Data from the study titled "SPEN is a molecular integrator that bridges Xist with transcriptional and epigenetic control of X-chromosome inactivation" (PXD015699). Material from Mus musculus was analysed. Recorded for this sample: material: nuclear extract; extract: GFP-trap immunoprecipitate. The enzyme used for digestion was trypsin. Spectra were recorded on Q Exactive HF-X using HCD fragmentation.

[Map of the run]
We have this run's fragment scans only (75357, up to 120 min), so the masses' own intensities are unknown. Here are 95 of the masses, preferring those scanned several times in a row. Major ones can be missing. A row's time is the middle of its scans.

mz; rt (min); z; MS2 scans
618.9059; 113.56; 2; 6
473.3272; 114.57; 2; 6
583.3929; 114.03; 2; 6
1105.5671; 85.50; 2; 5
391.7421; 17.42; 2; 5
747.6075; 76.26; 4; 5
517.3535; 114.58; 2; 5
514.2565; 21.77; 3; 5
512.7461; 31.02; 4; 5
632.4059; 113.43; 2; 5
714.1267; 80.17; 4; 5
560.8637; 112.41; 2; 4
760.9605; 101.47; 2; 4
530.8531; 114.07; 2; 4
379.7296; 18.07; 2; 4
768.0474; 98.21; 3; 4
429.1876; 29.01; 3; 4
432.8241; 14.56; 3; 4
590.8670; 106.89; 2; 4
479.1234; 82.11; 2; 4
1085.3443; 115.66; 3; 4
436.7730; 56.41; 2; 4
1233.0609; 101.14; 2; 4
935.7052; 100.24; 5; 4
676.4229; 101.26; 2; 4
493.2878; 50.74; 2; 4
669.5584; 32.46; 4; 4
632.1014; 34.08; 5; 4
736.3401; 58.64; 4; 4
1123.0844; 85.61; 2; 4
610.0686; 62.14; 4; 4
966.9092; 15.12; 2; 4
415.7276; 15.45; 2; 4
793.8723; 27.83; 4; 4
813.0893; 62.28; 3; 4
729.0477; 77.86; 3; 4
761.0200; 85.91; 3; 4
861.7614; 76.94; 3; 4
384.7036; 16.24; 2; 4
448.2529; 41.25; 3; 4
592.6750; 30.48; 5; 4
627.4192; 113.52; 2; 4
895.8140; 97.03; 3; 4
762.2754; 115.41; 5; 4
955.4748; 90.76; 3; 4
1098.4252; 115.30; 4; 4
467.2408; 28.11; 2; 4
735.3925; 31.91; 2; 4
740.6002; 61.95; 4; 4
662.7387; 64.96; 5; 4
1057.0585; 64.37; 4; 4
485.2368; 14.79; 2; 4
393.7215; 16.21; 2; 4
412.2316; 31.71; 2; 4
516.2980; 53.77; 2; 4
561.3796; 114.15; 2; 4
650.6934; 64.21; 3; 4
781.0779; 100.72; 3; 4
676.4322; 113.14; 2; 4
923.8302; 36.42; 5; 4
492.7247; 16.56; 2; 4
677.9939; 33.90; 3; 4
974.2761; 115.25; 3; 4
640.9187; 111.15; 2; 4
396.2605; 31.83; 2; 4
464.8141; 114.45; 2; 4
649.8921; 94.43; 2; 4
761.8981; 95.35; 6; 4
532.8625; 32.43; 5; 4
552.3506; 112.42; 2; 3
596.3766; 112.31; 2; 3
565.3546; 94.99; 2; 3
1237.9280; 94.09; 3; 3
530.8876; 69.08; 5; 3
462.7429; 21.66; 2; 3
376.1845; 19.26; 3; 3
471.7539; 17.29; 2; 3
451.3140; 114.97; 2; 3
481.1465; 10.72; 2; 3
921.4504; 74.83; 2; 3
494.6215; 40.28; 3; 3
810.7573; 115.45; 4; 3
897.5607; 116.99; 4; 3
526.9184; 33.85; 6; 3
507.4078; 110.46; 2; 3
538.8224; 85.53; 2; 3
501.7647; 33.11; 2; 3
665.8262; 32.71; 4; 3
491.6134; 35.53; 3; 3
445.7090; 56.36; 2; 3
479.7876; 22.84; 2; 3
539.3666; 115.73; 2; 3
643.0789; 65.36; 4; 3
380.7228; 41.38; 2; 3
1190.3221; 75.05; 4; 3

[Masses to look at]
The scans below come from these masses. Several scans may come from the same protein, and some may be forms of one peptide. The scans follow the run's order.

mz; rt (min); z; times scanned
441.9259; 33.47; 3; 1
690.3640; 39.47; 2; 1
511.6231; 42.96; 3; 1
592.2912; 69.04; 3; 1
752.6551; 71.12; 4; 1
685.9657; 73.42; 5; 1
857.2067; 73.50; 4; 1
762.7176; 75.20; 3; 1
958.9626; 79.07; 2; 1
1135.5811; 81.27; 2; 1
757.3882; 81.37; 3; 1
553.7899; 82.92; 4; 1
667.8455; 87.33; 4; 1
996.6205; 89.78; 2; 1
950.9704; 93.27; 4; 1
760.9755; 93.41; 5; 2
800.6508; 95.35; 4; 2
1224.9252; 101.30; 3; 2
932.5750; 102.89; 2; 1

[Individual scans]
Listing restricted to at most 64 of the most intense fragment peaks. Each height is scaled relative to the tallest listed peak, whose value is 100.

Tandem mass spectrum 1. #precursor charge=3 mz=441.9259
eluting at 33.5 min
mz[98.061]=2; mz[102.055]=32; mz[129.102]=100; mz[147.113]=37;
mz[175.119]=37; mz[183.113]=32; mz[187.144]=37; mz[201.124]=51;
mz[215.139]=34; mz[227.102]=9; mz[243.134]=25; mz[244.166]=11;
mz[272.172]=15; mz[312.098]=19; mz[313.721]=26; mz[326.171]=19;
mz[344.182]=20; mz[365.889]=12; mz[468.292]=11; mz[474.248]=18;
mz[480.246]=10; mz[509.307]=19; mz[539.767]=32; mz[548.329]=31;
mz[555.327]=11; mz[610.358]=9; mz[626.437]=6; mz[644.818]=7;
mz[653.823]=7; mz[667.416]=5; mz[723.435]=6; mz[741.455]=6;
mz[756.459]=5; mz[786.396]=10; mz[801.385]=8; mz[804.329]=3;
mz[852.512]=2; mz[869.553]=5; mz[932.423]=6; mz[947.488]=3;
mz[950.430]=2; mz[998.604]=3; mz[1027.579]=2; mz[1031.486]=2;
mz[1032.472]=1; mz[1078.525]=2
Matched peaks:
147.113	y1 +K
244.166	y2 +P
626.437	y5 +LRL
313.721	y5(2+)
741.455	y6 +D
869.553	y7 +K
998.604	y8 +E
548.329	y9(2+) +P
365.889	y9(3+)
326.171	b3 +EVP
129.102	y1-H2O
102.055	a1
201.124	a2
Proposed sequence: EVPEKDLRLPK [0.99]

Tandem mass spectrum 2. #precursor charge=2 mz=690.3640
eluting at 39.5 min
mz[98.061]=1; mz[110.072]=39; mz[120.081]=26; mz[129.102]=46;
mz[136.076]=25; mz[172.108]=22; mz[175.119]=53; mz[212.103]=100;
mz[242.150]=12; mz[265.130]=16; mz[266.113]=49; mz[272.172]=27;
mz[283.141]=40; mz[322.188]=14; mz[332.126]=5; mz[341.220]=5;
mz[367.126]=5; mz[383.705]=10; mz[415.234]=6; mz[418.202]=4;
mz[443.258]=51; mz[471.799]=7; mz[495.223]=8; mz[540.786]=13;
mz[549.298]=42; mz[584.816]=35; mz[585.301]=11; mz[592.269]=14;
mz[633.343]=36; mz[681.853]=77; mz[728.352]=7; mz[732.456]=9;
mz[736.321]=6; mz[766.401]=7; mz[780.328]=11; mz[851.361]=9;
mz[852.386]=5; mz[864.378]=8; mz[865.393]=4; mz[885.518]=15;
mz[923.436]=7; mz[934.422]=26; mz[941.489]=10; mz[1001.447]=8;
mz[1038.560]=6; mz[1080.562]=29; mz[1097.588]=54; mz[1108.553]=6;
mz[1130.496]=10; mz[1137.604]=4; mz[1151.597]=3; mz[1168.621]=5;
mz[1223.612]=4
Matched peaks:
175.119	y1 +R
272.172	y2 +P
443.258	y7(2+)
1097.588	y9 +PD
549.298	y9(2+)
1168.621	y10 +A
584.816	y10(2+)
633.343	y11(2+) +P
212.103	b2 +NP
283.141	b3 +A
495.223	b5 +PD
1108.553	b10
1080.562	y9-NH3
540.786	y9-NH3(2+)
1151.597	y10-NH3
265.130	b3-H2O
266.113	b3-NH3
681.853	p-NH3(2+)
242.150	internal-IQ
332.126	internal-DLC
Proposed sequence: NPAPDLCIQRPR [0.99]

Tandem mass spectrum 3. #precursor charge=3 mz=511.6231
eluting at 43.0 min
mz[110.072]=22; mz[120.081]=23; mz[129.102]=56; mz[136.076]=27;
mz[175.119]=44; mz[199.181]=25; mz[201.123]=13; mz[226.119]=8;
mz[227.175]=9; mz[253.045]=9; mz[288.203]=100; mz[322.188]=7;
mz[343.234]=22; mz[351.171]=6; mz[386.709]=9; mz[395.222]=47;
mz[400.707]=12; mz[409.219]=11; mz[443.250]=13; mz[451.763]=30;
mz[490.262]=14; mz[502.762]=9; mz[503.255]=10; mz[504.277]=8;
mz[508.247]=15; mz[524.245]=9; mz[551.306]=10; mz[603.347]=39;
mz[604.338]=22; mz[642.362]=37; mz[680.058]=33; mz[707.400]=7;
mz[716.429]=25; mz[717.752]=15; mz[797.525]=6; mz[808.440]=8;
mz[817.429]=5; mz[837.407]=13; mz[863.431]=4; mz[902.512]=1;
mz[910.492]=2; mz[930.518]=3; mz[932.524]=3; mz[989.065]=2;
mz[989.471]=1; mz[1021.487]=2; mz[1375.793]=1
Matched peaks:
175.119	y1 +R
288.203	y2 +I
490.262	y4 +SD
603.347	y5 +L
716.429	y6 +I
817.429	b7
409.219	b7(2+)
930.518	b8 +I
351.171	b6-NH3(2+)
400.707	b7-NH3(2+)
120.081	imm F
Proposed sequence: RFGKDNVILSDIR [0.90]

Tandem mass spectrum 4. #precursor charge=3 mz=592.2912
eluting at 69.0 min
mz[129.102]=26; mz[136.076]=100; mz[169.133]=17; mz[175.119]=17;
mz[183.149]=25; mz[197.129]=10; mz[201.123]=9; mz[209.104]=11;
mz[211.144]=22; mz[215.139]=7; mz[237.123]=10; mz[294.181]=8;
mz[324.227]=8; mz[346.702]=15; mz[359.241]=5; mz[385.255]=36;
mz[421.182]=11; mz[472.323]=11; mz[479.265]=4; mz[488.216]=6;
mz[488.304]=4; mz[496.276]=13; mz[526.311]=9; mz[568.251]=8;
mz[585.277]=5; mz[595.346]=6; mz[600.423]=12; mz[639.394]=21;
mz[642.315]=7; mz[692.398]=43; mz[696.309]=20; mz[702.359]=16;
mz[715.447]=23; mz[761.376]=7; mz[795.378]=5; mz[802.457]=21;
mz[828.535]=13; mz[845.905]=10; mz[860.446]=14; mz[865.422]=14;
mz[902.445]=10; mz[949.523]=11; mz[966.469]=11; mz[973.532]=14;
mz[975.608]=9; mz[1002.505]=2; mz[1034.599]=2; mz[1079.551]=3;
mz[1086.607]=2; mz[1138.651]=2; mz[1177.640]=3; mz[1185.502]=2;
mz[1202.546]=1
Matched peaks:
175.119	y1 +R
385.255	y3 +PL
702.359	y6 +CVD
865.422	y7 +Y
966.469	y8 +T
1079.551	y9 +I
209.104	b2 +HA
421.182	b4 +PD
568.251	b5 +F
696.309	b6 +Q
488.216	internal-PDFQ
136.076	imm Y
Proposed sequence: HAPDFQITYCVDPLR [0.99]
Likely co-fragmented peptide: QRAVALYFIDKLALR, charge 3, m/z 593.02; its peaks: y3 359.241, y4 472.323, b5 526.311, b6 639.394, y6 715.447, b7 802.457, b8 949.523, b10 1177.640

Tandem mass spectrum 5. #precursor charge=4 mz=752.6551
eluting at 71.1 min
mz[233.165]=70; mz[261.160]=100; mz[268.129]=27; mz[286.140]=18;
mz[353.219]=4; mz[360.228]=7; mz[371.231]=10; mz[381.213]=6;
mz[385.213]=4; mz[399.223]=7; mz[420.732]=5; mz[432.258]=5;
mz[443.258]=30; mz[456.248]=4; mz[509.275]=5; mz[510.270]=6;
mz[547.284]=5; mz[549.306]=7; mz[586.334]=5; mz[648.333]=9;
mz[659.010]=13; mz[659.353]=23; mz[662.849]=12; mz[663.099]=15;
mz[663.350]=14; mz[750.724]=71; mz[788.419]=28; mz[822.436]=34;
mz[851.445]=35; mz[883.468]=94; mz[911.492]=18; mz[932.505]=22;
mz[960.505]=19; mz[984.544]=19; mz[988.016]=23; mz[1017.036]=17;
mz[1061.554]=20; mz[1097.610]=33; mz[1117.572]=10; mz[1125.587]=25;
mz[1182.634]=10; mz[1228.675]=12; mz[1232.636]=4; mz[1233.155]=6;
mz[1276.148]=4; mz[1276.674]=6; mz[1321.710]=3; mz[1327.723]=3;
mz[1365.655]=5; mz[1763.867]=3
Compared with scan 2, this peptide measures about 1627.88 Da heavier. Shared peaks include scan 2's y7(2+), y9 and y9(2+).
Matched peaks:
443.258	y7(2+)
1097.610	y9 +PD
549.306	y9(2+)
988.016	y18(2+)
659.010	y18(3+)
1061.554	y19(2+) +F
1125.587	y21(2+) +GA
750.724	y21(3+)
788.419	y22(3+) +I
1232.636	y23(2+) +T
1276.148	y24(2+) +S
883.468	y25(3+) +P
662.849	y25(4+)
261.160	b2 +LF
360.228	b3 +V
851.445	y15-H2O(2+)
911.492	b18-H2O(2+)
233.165	a2
268.129	internal-PST-H2O
286.140	internal-PST
399.223	internal-PSTI
456.248	internal-PSTIG
663.099	y25(4+) M+1
663.350	y25(4+) M+2
Proposed sequence: LFVPSTIGAFGPTSPRNPAPDLCIQRPR [0.90]

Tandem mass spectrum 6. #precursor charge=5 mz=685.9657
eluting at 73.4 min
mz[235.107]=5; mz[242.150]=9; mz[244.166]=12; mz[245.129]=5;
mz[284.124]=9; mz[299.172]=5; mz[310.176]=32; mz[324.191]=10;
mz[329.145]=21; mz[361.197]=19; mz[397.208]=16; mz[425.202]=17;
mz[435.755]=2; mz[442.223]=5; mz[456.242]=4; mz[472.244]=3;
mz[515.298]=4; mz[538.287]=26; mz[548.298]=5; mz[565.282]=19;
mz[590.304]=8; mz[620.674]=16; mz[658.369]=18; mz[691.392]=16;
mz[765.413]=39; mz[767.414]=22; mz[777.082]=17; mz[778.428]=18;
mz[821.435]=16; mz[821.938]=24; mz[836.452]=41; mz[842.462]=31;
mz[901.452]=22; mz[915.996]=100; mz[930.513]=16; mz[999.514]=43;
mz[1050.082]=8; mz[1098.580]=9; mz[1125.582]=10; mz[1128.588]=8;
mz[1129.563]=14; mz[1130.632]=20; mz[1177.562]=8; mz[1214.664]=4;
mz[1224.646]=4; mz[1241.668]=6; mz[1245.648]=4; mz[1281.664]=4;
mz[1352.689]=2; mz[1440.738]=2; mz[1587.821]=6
Matched peaks:
310.176	y2 +YK
425.202	y3 +D
538.287	y4 +L
765.413	y6 +NI
836.452	y7 +A
999.514	y8 +Y
1098.580	y9 +V
1245.648	y10 +F
329.145	b3 +DNV
299.172	internal-ANI
456.242	internal-NILD
Proposed sequence: DNVILSDIRKPPAHVFHSGPFVYANILDYK [0.90]

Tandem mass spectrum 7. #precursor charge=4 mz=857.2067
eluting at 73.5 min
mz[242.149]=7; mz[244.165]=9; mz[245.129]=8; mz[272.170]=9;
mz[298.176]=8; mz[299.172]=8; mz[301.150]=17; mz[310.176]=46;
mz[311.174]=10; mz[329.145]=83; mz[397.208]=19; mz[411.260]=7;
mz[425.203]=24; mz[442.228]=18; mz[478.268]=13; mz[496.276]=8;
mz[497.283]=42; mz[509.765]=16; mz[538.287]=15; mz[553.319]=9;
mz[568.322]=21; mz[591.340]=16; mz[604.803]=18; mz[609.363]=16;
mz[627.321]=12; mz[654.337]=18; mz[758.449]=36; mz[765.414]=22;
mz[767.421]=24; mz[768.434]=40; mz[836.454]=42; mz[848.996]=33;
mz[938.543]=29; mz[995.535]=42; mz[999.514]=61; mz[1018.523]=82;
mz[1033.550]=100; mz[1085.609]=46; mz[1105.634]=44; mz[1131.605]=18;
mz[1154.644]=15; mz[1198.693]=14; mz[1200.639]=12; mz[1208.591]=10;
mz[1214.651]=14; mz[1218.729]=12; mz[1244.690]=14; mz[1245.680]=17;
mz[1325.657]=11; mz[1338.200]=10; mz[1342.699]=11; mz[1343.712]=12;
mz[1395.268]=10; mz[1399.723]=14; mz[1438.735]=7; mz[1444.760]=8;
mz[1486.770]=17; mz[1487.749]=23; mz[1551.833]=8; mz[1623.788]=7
Same neutral mass as scan 6, in a different charge state and at about the same time. Shared peaks include scan 6's b3, y2, y3, y4, y6, y7 and y8.
Matched peaks:
310.176	y2 +YK
425.203	y3 +D
538.287	y4 +L
765.414	y6 +NI
836.454	y7 +A
999.514	y8 +Y
1342.699	y11 +PFV
1399.723	y12 +G
1486.770	y13 +S
1200.639	y21(2+)
995.535	y26(3+)
329.145	b3 +DNV
442.228	b4 +I
1154.644	b10
1444.760	b26(2+)
1033.550	b19-H2O(2+)
301.150	a3
245.129	internal-PF
299.172	internal-ANI
1343.712	y11 M+1
Proposed sequence: DNVILSDIRKPPAHVFHSGPFVYANILDYK [0.90]

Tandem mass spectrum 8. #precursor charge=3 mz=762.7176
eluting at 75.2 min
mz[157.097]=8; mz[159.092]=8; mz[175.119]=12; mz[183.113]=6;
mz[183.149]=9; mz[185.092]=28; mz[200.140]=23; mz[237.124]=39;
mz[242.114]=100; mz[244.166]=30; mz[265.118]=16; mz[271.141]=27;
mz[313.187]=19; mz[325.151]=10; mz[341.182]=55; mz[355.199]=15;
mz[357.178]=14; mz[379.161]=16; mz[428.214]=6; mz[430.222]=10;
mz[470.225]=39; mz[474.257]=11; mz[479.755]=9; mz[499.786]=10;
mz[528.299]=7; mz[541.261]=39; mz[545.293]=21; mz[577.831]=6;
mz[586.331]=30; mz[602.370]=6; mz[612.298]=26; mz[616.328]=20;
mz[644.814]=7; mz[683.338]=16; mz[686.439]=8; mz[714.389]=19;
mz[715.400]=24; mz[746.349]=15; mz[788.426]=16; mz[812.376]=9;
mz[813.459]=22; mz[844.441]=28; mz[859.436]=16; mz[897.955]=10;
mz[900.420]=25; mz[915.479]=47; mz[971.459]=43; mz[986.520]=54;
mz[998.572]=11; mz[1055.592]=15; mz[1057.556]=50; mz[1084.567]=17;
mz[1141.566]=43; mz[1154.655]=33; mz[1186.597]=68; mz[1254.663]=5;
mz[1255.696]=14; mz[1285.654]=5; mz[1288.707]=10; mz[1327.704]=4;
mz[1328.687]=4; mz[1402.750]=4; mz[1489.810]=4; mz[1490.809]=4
Matched peaks:
686.439	y6
1154.655	y10
577.831	y10(2+)
1255.696	y11 +T
1402.750	y12 +F
1489.810	y13 +S
897.955	y16(2+) +SAM(+15.99)
265.118	b2 +TY
379.161	b3 +N
200.140	y3-NH3(2+)
237.124	a2
1490.809	y13 M+1
Proposed sequence: TYNISAM(+15.99)SFTPEELAQALRK [0.90]
Likely co-fragmented peptide: VGNLGLATSFFNER, charge 2, m/z 762.89; its peaks: b2 157.097, y1 175.119, b3 271.141, y7 900.420, y8 971.459, y10 1141.566

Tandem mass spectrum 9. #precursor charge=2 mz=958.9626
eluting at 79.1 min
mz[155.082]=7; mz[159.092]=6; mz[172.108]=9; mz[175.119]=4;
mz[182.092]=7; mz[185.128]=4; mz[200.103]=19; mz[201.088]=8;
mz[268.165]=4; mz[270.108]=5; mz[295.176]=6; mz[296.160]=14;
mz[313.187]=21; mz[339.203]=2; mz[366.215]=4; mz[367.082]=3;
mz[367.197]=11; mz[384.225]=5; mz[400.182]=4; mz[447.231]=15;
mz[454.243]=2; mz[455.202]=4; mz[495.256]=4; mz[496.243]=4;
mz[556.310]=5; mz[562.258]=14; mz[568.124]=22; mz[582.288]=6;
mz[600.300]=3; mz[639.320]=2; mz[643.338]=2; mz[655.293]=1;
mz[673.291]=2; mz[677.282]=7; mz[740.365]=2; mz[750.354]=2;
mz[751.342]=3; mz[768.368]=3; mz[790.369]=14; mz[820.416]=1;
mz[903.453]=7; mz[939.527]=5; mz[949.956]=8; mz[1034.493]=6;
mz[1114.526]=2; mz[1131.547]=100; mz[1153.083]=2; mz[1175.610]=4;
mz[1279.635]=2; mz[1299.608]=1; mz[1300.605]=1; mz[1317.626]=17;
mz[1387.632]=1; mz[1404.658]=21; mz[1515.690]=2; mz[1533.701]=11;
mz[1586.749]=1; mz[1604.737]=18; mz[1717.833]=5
Matched peaks:
175.119	y1 +R
447.231	y4 +SNA
562.258	y5 +D
677.282	y6 +D
790.369	y7 +L
903.453	y8 +I
1034.493	y9 +M
1131.547	y10 +P
1317.626	y11 +W
1404.658	y12 +S
1533.701	y13 +E
1604.737	y14 +A
1717.833	y15 +I
200.103	b2 +QA
313.187	b3 +I
384.225	b4 +A
600.300	b6 +ES
1114.526	y10-NH3
1299.608	y11-H2O
1300.605	y11-NH3
1387.632	y12-NH3
1515.690	y13-H2O
182.092	b2-H2O
295.176	b3-H2O
296.160	b3-NH3
366.215	b4-H2O
367.197	b4-NH3
495.256	b5-H2O
496.243	b5-NH3
582.288	b6-H2O
768.368	b7-H2O
172.108	a2
949.956	p-H2O(2+)
185.128	internal-AI
201.088	internal-AE
159.092	imm W
Proposed sequence: QAIAESWPMILDDSNAR [0.99]

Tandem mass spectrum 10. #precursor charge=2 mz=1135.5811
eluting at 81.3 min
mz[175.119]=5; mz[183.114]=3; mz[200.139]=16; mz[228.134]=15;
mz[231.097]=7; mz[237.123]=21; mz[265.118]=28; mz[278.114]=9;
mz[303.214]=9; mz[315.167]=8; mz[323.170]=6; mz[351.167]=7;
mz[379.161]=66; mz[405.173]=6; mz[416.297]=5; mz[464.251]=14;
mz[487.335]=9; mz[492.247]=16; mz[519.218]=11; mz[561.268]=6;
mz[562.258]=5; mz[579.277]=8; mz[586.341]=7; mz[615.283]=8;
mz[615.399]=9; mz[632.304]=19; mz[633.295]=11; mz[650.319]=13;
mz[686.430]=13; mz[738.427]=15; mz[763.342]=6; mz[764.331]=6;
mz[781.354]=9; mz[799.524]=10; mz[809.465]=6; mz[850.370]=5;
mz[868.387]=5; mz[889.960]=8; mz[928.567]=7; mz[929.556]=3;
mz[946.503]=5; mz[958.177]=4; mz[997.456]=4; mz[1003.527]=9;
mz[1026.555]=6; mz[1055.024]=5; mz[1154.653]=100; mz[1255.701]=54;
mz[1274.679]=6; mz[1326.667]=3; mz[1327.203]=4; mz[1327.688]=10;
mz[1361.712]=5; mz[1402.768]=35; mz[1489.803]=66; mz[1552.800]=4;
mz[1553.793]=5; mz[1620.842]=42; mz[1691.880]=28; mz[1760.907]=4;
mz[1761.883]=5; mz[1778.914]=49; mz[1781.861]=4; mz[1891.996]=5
Compared with scan 8, this peptide measures about 15.98 Da lighter. The peaks in common include that scan's b2, b3, y6, y10, y11, y12 and y13. Shifted by that mass, divided by the ion's charge: scan 8's y16(2+) to 889.960.
Matched peaks:
303.214	y2 +RK
416.297	y3 +L
487.335	y4 +A
615.399	y5 +Q
686.430	y6 +A
1154.653	y10
1255.701	y11 +T
1402.768	y12 +F
1489.803	y13 +S
1620.842	y14 +M
1691.880	y15 +A
1778.914	y16 +S
889.960	y16(2+)
1891.996	y17 +I
946.503	y17(2+)
1003.527	y18(2+) +N
265.118	b2 +TY
379.161	b3 +N
492.247	b4 +I
579.277	b5 +S
650.319	b6 +A
781.354	b7 +M
868.387	b8 +S
1760.907	y16-H2O
1761.883	y16-NH3
561.268	b5-H2O
632.304	b6-H2O
633.295	b6-NH3
763.342	b7-H2O
764.331	b7-NH3
850.370	b8-H2O
237.123	a2
351.167	a3
464.251	a4
200.139	internal-NI-CO
228.134	internal-NI
278.114	internal-YN
315.167	internal-NIS
Proposed sequence: TYNISAMSFTPEELAQALRK [0.99]

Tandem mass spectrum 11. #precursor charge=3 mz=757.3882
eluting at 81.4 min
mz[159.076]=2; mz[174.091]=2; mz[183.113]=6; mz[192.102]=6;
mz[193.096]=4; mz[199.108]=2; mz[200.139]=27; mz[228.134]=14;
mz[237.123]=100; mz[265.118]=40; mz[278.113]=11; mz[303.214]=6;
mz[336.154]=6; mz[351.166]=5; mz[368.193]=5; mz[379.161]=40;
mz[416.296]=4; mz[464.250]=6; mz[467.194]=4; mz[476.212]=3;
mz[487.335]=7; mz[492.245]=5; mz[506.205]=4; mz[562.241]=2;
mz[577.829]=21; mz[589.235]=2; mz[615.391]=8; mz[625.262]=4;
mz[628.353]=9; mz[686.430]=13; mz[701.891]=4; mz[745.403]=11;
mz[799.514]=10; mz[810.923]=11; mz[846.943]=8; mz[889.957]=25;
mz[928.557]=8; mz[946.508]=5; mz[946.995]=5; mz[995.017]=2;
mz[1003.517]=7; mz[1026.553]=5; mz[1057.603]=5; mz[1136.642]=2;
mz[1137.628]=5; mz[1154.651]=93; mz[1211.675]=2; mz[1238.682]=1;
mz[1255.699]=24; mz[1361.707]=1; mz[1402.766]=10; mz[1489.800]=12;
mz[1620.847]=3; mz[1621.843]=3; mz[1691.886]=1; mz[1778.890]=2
Same neutral mass as scan 10, at another charge and at about the same time. Recurring here: scan 10's y11, y12, y13, y14, y15, y16(2+), y17(2+) and y18(2+).
Matched peaks:
303.214	y2 +RK
416.296	y3 +L
487.335	y4 +A
615.391	y5 +Q
686.430	y6 +A
799.514	y7 +L
928.557	y8 +E
1057.603	y9 +E
1154.651	y10 +P
577.829	y10(2+)
1255.699	y11 +T
628.353	y11(2+)
1402.766	y12 +F
701.891	y12(2+)
1489.800	y13 +S
745.403	y13(2+)
1620.847	y14 +M
810.923	y14(2+)
1691.886	y15 +A
889.957	y16(2+) +S
946.508	y17(2+) +I
1003.517	y18(2+) +N
265.118	b2 +TY
379.161	b3 +N
492.245	b4 +I
200.139	y3-NH3(2+)
1136.642	y10-H2O
1137.628	y10-NH3
1238.682	y11-NH3
995.017	y18-NH3(2+)
237.123	a2
351.166	a3
464.250	a4
159.076	internal-SA
199.108	internal-TP
228.134	internal-NI
278.113	internal-YN
336.154	internal-SFT
467.194	internal-MSFT
1621.843	y14 M+1
Proposed sequence: TYNISAMSFTPEELAQALRK [0.99]

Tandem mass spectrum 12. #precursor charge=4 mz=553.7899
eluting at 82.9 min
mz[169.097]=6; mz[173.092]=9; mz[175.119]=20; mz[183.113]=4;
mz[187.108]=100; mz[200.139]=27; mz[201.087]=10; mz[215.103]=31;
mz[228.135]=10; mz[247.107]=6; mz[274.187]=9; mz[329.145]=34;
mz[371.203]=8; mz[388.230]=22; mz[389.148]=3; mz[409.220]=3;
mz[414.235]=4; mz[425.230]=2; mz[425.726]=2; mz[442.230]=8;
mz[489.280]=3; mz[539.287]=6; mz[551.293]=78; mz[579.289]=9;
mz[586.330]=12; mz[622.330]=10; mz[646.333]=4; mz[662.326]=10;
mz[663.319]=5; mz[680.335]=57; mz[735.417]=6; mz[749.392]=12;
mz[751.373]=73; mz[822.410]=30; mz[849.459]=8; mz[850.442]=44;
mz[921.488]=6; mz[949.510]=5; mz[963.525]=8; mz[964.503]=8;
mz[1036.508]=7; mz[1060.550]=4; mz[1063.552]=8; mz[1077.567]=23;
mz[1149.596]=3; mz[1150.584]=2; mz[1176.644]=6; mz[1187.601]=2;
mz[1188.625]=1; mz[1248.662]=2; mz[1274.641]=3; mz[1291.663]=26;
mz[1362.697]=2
Matched peaks:
175.119	y1 +R
274.187	y2 +V
388.230	y3 +N
551.293	y4 +Y
680.335	y5 +E
751.373	y6 +A
822.410	y7 +A
1036.508	y9 +DV
1149.596	y10 +L
1248.662	y11 +V
1362.697	y12 +N
215.103	b2 +DV
329.145	b3 +N
442.230	b4 +I
850.442	b8
425.726	b8(2+)
1063.552	b10 +NV
1176.644	b11 +L
1291.663	b12 +D
646.333	b12(2+)
371.203	y3-NH3
662.326	y5-H2O
1274.641	b12-NH3
187.108	a2
414.235	a4
173.092	internal-AE-CO
200.139	internal-NI-CO
201.087	internal-AE
228.135	internal-NI
409.220	internal-TGLH
Proposed sequence: DVNITGLHNVLDVAAEYNVR [0.99]

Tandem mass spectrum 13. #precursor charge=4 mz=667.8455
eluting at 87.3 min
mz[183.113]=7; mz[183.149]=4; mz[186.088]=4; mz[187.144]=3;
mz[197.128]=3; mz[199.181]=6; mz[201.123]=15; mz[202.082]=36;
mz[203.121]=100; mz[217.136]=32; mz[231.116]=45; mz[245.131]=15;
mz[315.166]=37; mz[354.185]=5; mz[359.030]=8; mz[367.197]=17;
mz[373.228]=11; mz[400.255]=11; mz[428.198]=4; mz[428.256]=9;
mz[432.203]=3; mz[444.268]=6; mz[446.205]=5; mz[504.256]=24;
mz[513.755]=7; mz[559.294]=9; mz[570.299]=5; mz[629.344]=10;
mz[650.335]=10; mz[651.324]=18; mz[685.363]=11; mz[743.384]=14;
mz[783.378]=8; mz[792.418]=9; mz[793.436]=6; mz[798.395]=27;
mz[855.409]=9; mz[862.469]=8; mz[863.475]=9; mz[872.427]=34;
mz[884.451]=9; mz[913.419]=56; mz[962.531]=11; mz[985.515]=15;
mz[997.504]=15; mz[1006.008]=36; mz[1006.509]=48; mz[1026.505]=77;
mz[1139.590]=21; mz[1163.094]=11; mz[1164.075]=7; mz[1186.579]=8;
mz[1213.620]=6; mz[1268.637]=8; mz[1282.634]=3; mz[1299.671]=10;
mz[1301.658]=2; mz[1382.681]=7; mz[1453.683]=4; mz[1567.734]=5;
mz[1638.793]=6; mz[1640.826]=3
Matched peaks:
367.197	y3 +GYK
504.256	y4 +H
651.324	y5 +F
798.395	y6 +F
913.419	y7 +D
1026.505	y8 +L
513.755	y8(2+)
1139.590	y9 +I
570.299	y9(2+)
1268.637	y10 +E
1382.681	y11 +N
1638.793	y14 +ANA
1006.008	y17(2+) +PFK
1163.094	y20(2+) +SNL
231.116	b2 +VM
997.504	y17-NH3(2+)
203.121	a2
183.113	internal-IS-H2O
186.088	internal-AN
201.123	internal-IS
202.082	internal-SN
217.136	internal-MI-CO
245.131	internal-MI
315.166	internal-ISN
432.203	internal-FFH
446.205	internal-MISN
629.344	internal-PFKANA
1006.509	y17(2+) M+1
Proposed sequence: VMISNLPFKANANEILDFFHGYK [0.99]

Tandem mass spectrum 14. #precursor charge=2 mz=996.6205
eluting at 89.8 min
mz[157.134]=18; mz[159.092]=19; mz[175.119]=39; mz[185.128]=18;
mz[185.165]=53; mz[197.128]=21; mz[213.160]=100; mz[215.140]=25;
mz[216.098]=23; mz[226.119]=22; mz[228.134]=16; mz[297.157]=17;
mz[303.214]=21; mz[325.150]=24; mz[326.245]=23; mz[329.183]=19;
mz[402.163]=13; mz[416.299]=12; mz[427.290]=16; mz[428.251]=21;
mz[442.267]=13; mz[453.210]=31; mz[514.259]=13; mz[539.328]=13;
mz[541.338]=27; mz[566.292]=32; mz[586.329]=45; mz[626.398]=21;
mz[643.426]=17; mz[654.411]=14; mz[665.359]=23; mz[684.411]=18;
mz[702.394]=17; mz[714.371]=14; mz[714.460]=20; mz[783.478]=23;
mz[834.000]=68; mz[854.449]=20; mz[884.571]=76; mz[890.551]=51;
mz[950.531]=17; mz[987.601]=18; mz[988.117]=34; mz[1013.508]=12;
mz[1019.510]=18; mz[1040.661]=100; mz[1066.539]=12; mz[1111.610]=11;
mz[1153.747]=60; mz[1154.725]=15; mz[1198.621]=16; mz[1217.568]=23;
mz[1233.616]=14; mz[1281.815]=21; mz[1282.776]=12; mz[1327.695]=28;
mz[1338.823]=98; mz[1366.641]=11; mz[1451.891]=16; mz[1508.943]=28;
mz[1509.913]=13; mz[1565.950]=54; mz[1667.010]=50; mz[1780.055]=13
Matched peaks:
303.214	y2 +RK
416.299	y3 +L
643.426	y5 +NL
714.460	y6 +A
884.571	y8 +GL
1040.661	y10 +GV
1153.747	y11 +L
1281.815	y12 +Q
1338.823	y13 +G
1451.891	y14 +L
1508.943	y15 +G
1565.950	y16 +G
783.478	y16(2+)
1667.010	y17 +T
834.000	y17(2+)
1780.055	y18 +I
890.551	y18(2+)
213.160	b2 +VL
326.245	b3 +I
427.290	b4 +T
541.338	b6 +GG
654.411	b7 +L
626.398	y5-NH3
185.165	a2
987.601	p-H2O(2+)
988.117	p-NH3(2+)
157.134	internal-LA-CO
185.128	internal-LA
197.128	internal-IT-H2O
215.140	internal-IT
216.098	internal-TGG
228.134	internal-NL
329.183	internal-ITGG
Proposed sequence: VLITGGLGQLGVGLANLLRK [0.99]

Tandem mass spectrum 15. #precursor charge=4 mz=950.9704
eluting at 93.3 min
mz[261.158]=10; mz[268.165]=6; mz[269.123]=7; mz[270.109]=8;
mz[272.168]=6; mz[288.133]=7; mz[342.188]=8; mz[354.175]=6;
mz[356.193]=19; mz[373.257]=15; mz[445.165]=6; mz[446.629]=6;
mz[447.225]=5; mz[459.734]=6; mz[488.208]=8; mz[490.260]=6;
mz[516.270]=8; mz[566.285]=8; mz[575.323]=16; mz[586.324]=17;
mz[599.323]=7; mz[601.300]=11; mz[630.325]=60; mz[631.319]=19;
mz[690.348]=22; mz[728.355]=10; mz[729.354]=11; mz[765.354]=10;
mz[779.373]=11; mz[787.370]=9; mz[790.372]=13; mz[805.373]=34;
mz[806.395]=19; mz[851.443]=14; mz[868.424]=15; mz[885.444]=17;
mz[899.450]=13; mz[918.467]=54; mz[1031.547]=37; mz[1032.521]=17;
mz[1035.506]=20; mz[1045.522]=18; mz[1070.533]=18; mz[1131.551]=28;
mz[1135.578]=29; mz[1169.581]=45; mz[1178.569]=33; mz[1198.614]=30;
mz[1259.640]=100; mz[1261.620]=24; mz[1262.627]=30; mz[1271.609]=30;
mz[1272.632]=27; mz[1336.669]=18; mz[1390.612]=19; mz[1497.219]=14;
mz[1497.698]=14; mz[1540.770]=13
Matched peaks:
575.323	y5
690.348	y6 +D
805.373	y7 +D
918.467	y8 +L
459.734	y8(2+)
1031.547	y9 +I
516.270	y9(2+)
1259.640	y11 +PM
630.325	y11(2+)
1390.612	b12
1070.533	b19(2+)
1178.569	b21(2+) +ES
1271.609	b22(2+) +W
787.370	y7-H2O
1169.581	b21-H2O(2+)
342.188	internal-NAR
601.300	internal-PDFQI
Proposed sequence: HAPDFQITYCVDPLRQAIAESWPMILDDSNARK [0.90]

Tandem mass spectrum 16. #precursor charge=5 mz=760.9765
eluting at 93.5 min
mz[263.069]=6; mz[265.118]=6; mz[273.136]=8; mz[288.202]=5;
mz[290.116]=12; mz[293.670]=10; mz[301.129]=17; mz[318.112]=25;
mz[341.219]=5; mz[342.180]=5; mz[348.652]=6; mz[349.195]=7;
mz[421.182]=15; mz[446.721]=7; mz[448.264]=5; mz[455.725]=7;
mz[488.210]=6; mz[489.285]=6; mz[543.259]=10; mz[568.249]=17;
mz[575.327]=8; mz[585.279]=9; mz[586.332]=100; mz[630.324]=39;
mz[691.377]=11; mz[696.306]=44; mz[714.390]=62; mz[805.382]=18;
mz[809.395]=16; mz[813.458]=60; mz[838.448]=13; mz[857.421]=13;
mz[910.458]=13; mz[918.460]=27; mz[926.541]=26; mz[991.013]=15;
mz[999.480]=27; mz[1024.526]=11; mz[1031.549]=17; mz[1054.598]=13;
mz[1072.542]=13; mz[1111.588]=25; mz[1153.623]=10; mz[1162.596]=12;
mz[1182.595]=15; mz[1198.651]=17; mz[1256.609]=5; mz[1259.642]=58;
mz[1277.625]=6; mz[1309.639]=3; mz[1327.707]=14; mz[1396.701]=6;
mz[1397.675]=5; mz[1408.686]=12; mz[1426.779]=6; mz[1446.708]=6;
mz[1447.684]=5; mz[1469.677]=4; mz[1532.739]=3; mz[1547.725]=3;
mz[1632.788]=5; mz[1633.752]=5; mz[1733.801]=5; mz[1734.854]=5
Same neutral mass as scan 15, in a different charge state and at about the same time. Recurring here: that scan's y5, y7, y8, y9, y11 and y11(2+).
Matched peaks:
575.327	y5
805.382	y7 +DD
918.460	y8 +L
1031.549	y9 +I
1162.596	y10 +M
1259.642	y11 +P
630.324	y11(2+)
1532.739	y13 +SW
421.182	b4
568.249	b5 +F
696.306	b6 +Q
348.652	b6(2+)
809.395	b7 +I
910.458	b8 +T
455.725	b8(2+)
999.480	b26(3+)
446.721	b8-H2O(2+)
1469.677	b13-H2O
1547.725	b27-NH3(2+)
318.112	internal-CVD
Proposed sequence: HAPDFQITYCVDPLRQAIAESWPMILDDSNARK [0.90]

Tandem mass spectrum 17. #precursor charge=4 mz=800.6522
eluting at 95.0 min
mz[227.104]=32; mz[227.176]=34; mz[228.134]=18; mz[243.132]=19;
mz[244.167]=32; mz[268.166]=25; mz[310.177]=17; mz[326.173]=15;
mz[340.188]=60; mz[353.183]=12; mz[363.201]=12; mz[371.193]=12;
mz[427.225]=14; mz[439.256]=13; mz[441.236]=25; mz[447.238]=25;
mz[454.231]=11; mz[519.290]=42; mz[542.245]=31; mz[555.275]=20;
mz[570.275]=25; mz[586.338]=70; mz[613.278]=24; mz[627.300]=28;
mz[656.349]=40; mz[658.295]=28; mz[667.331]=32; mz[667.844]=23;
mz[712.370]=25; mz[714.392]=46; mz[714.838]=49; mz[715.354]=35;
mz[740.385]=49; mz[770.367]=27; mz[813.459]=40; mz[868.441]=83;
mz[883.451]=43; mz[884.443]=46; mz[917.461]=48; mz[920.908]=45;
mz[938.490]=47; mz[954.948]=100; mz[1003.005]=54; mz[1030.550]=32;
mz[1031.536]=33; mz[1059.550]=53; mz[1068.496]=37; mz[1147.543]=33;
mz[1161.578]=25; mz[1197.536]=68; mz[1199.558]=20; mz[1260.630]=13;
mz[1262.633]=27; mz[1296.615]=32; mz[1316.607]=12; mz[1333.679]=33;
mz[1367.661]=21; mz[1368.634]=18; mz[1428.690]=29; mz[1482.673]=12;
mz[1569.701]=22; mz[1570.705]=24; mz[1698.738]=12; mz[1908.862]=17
Matched peaks:
363.201	y3 +STR
519.290	y5 +GV
656.349	y6 +H
917.461	y8 +NF
1030.550	y9 +L
1161.578	y10 +M
1262.633	y11 +T
1333.679	y12 +A
667.331	y12(2+)
658.295	b10(2+)
1428.690	b11 +L
714.838	b11(2+)
884.443	b14(2+) +PEL
227.104	b2-NH3
326.173	internal-DLP
340.188	internal-LPE
439.256	internal-PELV
Proposed sequence: KDWGWKHDFDLPELVATMLNFHGVSTR [0.90]
Likely co-fragmented peptide: IIPTLEEGLQLPSPTATSQLPLESDAVECLNYQHYK, charge 5, m/z 800.41; its peaks: b2 227.176, y2 310.177, y3 447.238, y8 1068.496, y9 1197.536, y10 1296.615, y12 1482.673, y13 1569.701, y14 1698.738

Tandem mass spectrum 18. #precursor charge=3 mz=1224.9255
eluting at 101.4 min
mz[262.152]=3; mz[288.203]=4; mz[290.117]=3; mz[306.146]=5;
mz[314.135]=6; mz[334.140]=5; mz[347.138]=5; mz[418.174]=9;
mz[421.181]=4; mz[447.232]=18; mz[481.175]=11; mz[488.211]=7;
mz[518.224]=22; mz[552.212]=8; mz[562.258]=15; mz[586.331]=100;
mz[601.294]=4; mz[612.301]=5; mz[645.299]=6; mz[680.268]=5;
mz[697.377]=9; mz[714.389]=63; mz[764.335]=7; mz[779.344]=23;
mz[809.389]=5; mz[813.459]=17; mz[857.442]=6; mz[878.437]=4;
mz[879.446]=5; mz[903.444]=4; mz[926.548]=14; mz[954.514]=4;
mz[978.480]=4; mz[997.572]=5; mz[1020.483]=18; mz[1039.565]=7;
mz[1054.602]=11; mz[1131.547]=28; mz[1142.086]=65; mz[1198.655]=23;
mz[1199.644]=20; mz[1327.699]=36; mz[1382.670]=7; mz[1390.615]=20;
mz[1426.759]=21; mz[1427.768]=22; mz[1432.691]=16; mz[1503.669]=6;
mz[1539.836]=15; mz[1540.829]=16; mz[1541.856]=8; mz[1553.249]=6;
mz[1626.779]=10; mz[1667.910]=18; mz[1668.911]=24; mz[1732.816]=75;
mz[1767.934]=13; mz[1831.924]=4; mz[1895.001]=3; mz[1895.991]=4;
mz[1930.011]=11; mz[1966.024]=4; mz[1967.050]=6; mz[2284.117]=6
Against scan 16, this peptide measures about 128.09 Da lighter. Recurring here: that scan's b4 and b7. Moved by the same mass: scan 16's y5 to 447.232 (y4 here), y9 to 903.444 (y8 here), y11 to 1131.547 (y10 here).
Matched peaks:
447.232	y4
562.258	y5 +D
903.444	y8 +ILD
1131.547	y10 +PM
1142.086	y20(2+)
1432.691	y25(2+)
1553.249	y27(2+) +QI
1626.779	y28(2+) +F
1732.816	y30(2+) +PD
421.181	b4
809.389	b7 +FQI
1390.615	b12
978.480	b17(2+)
481.175	internal-YCVD
488.211	internal-PDFQ
601.294	internal-PDFQI
Proposed sequence: HAPDFQITYCVDPLRQAIAESWPMILDDSNAR [0.90]

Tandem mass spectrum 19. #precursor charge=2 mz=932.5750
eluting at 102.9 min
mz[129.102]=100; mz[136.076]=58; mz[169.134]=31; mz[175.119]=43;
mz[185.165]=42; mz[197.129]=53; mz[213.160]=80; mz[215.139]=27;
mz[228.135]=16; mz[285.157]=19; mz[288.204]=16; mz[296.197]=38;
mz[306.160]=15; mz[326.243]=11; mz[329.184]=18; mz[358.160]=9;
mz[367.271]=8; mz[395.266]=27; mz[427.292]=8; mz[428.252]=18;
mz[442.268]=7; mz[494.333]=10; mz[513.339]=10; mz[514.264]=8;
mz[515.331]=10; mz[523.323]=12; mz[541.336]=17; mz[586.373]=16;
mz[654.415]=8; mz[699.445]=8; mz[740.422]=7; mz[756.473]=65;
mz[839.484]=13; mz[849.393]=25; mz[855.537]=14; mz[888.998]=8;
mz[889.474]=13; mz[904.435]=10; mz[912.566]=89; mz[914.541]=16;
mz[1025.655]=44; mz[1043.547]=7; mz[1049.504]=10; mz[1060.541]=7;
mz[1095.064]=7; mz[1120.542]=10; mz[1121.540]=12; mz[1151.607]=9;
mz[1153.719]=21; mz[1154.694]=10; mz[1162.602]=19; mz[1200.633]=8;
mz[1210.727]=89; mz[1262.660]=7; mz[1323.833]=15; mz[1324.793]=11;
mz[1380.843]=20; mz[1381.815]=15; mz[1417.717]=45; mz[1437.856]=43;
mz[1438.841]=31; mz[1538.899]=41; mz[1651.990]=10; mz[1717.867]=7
Relative to scan 14, this peptide measures about 128.09 Da lighter. The peaks in common include that scan's b2, b3, b4, b6 and b7. Shifted by that mass: scan 14's y2 to 175.119 (y1 here), y3 to 288.204 (y2 here), y5 to 515.331 (y4 here), y6 to 586.373 (y5 here), y8 to 756.473 (y7 here).
Matched peaks:
175.119	y1 +R
288.204	y2 +L
515.331	y4 +NL
586.373	y5 +A
699.445	y6 +L
756.473	y7 +G
855.537	y8 +V
912.566	y9 +G
1025.655	y10 +L
1153.719	y11 +Q
1210.727	y12 +G
1323.833	y13 +L
1380.843	y14 +G
1437.856	y15 +G
1538.899	y16 +T
1651.990	y17 +I
213.160	b2 +VL
326.243	b3 +I
427.292	b4 +T
541.336	b6 +GG
654.415	b7 +L
523.323	b6-H2O
185.165	a2
513.339	a6
197.129	internal-IT-H2O
215.139	internal-IT
228.135	internal-NL
285.157	internal-GGLG
329.184	internal-ITGG
Proposed sequence: VLITGGLGQLGVGLANLLR [0.99]

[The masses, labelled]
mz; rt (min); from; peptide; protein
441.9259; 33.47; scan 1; EVPEKDLRLPK; Rbm12b2 (or a close relative)
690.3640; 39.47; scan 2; NPAPDLCIQRPR; Tdh
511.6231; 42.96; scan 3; RFGKDNVILSDIR; Tdh
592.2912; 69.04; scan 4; HAPDFQITYCVDPLR; Tdh
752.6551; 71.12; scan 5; LFVPSTIGAFGPTSPRNPAPDLCIQRPR; Tdh
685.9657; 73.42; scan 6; DNVILSDIRKPPAHVFHSGPFVYANILDYK; Tdh
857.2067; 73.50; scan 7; DNVILSDIRKPPAHVFHSGPFVYANILDYK; Tdh
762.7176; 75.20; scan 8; TYNISAM(+15.99)SFTPEELAQALRK; Tdh
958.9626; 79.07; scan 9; QAIAESWPMILDDSNAR; Tdh
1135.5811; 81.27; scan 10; TYNISAMSFTPEELAQALRK; Tdh
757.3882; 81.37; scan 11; TYNISAMSFTPEELAQALRK; Tdh
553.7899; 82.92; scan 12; DVNITGLHNVLDVAAEYNVR; Tdh
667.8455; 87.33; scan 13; VMISNLPFKANANEILDFFHGYK; Rbm12b2
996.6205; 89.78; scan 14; VLITGGLGQLGVGLANLLRK; Tdh
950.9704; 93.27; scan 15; HAPDFQITYCVDPLRQAIAESWPMILDDSNARK; Tdh
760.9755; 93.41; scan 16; HAPDFQITYCVDPLRQAIAESWPMILDDSNARK; Tdh
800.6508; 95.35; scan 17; KDWGWKHDFDLPELVATMLNFHGVSTR; Tdh
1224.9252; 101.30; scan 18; HAPDFQITYCVDPLRQAIAESWPMILDDSNAR; Tdh
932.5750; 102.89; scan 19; VLITGGLGQLGVGLANLLR; Tdh

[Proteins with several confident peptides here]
- Scans 1 and 13: 2 peptides of RNA-binding protein 12B-B (Rbm12b2, Q66JV4). These scans cover residues 687-697 and 760-782 of its 834 residues. 1 of the peptides could also come from a close relative.
- Scans 2, 3, 4, 5, 6, 7, 8, 9, 10, 11, 12, 14, 15, 16, 17, 18 and 19: 13 peptides of L-threonine 3-dehydrogenase, mitochondrial (Tdh, Q8K3F7). These scans cover residues 58-111, 145-192 and 290-368 of its 373 residues.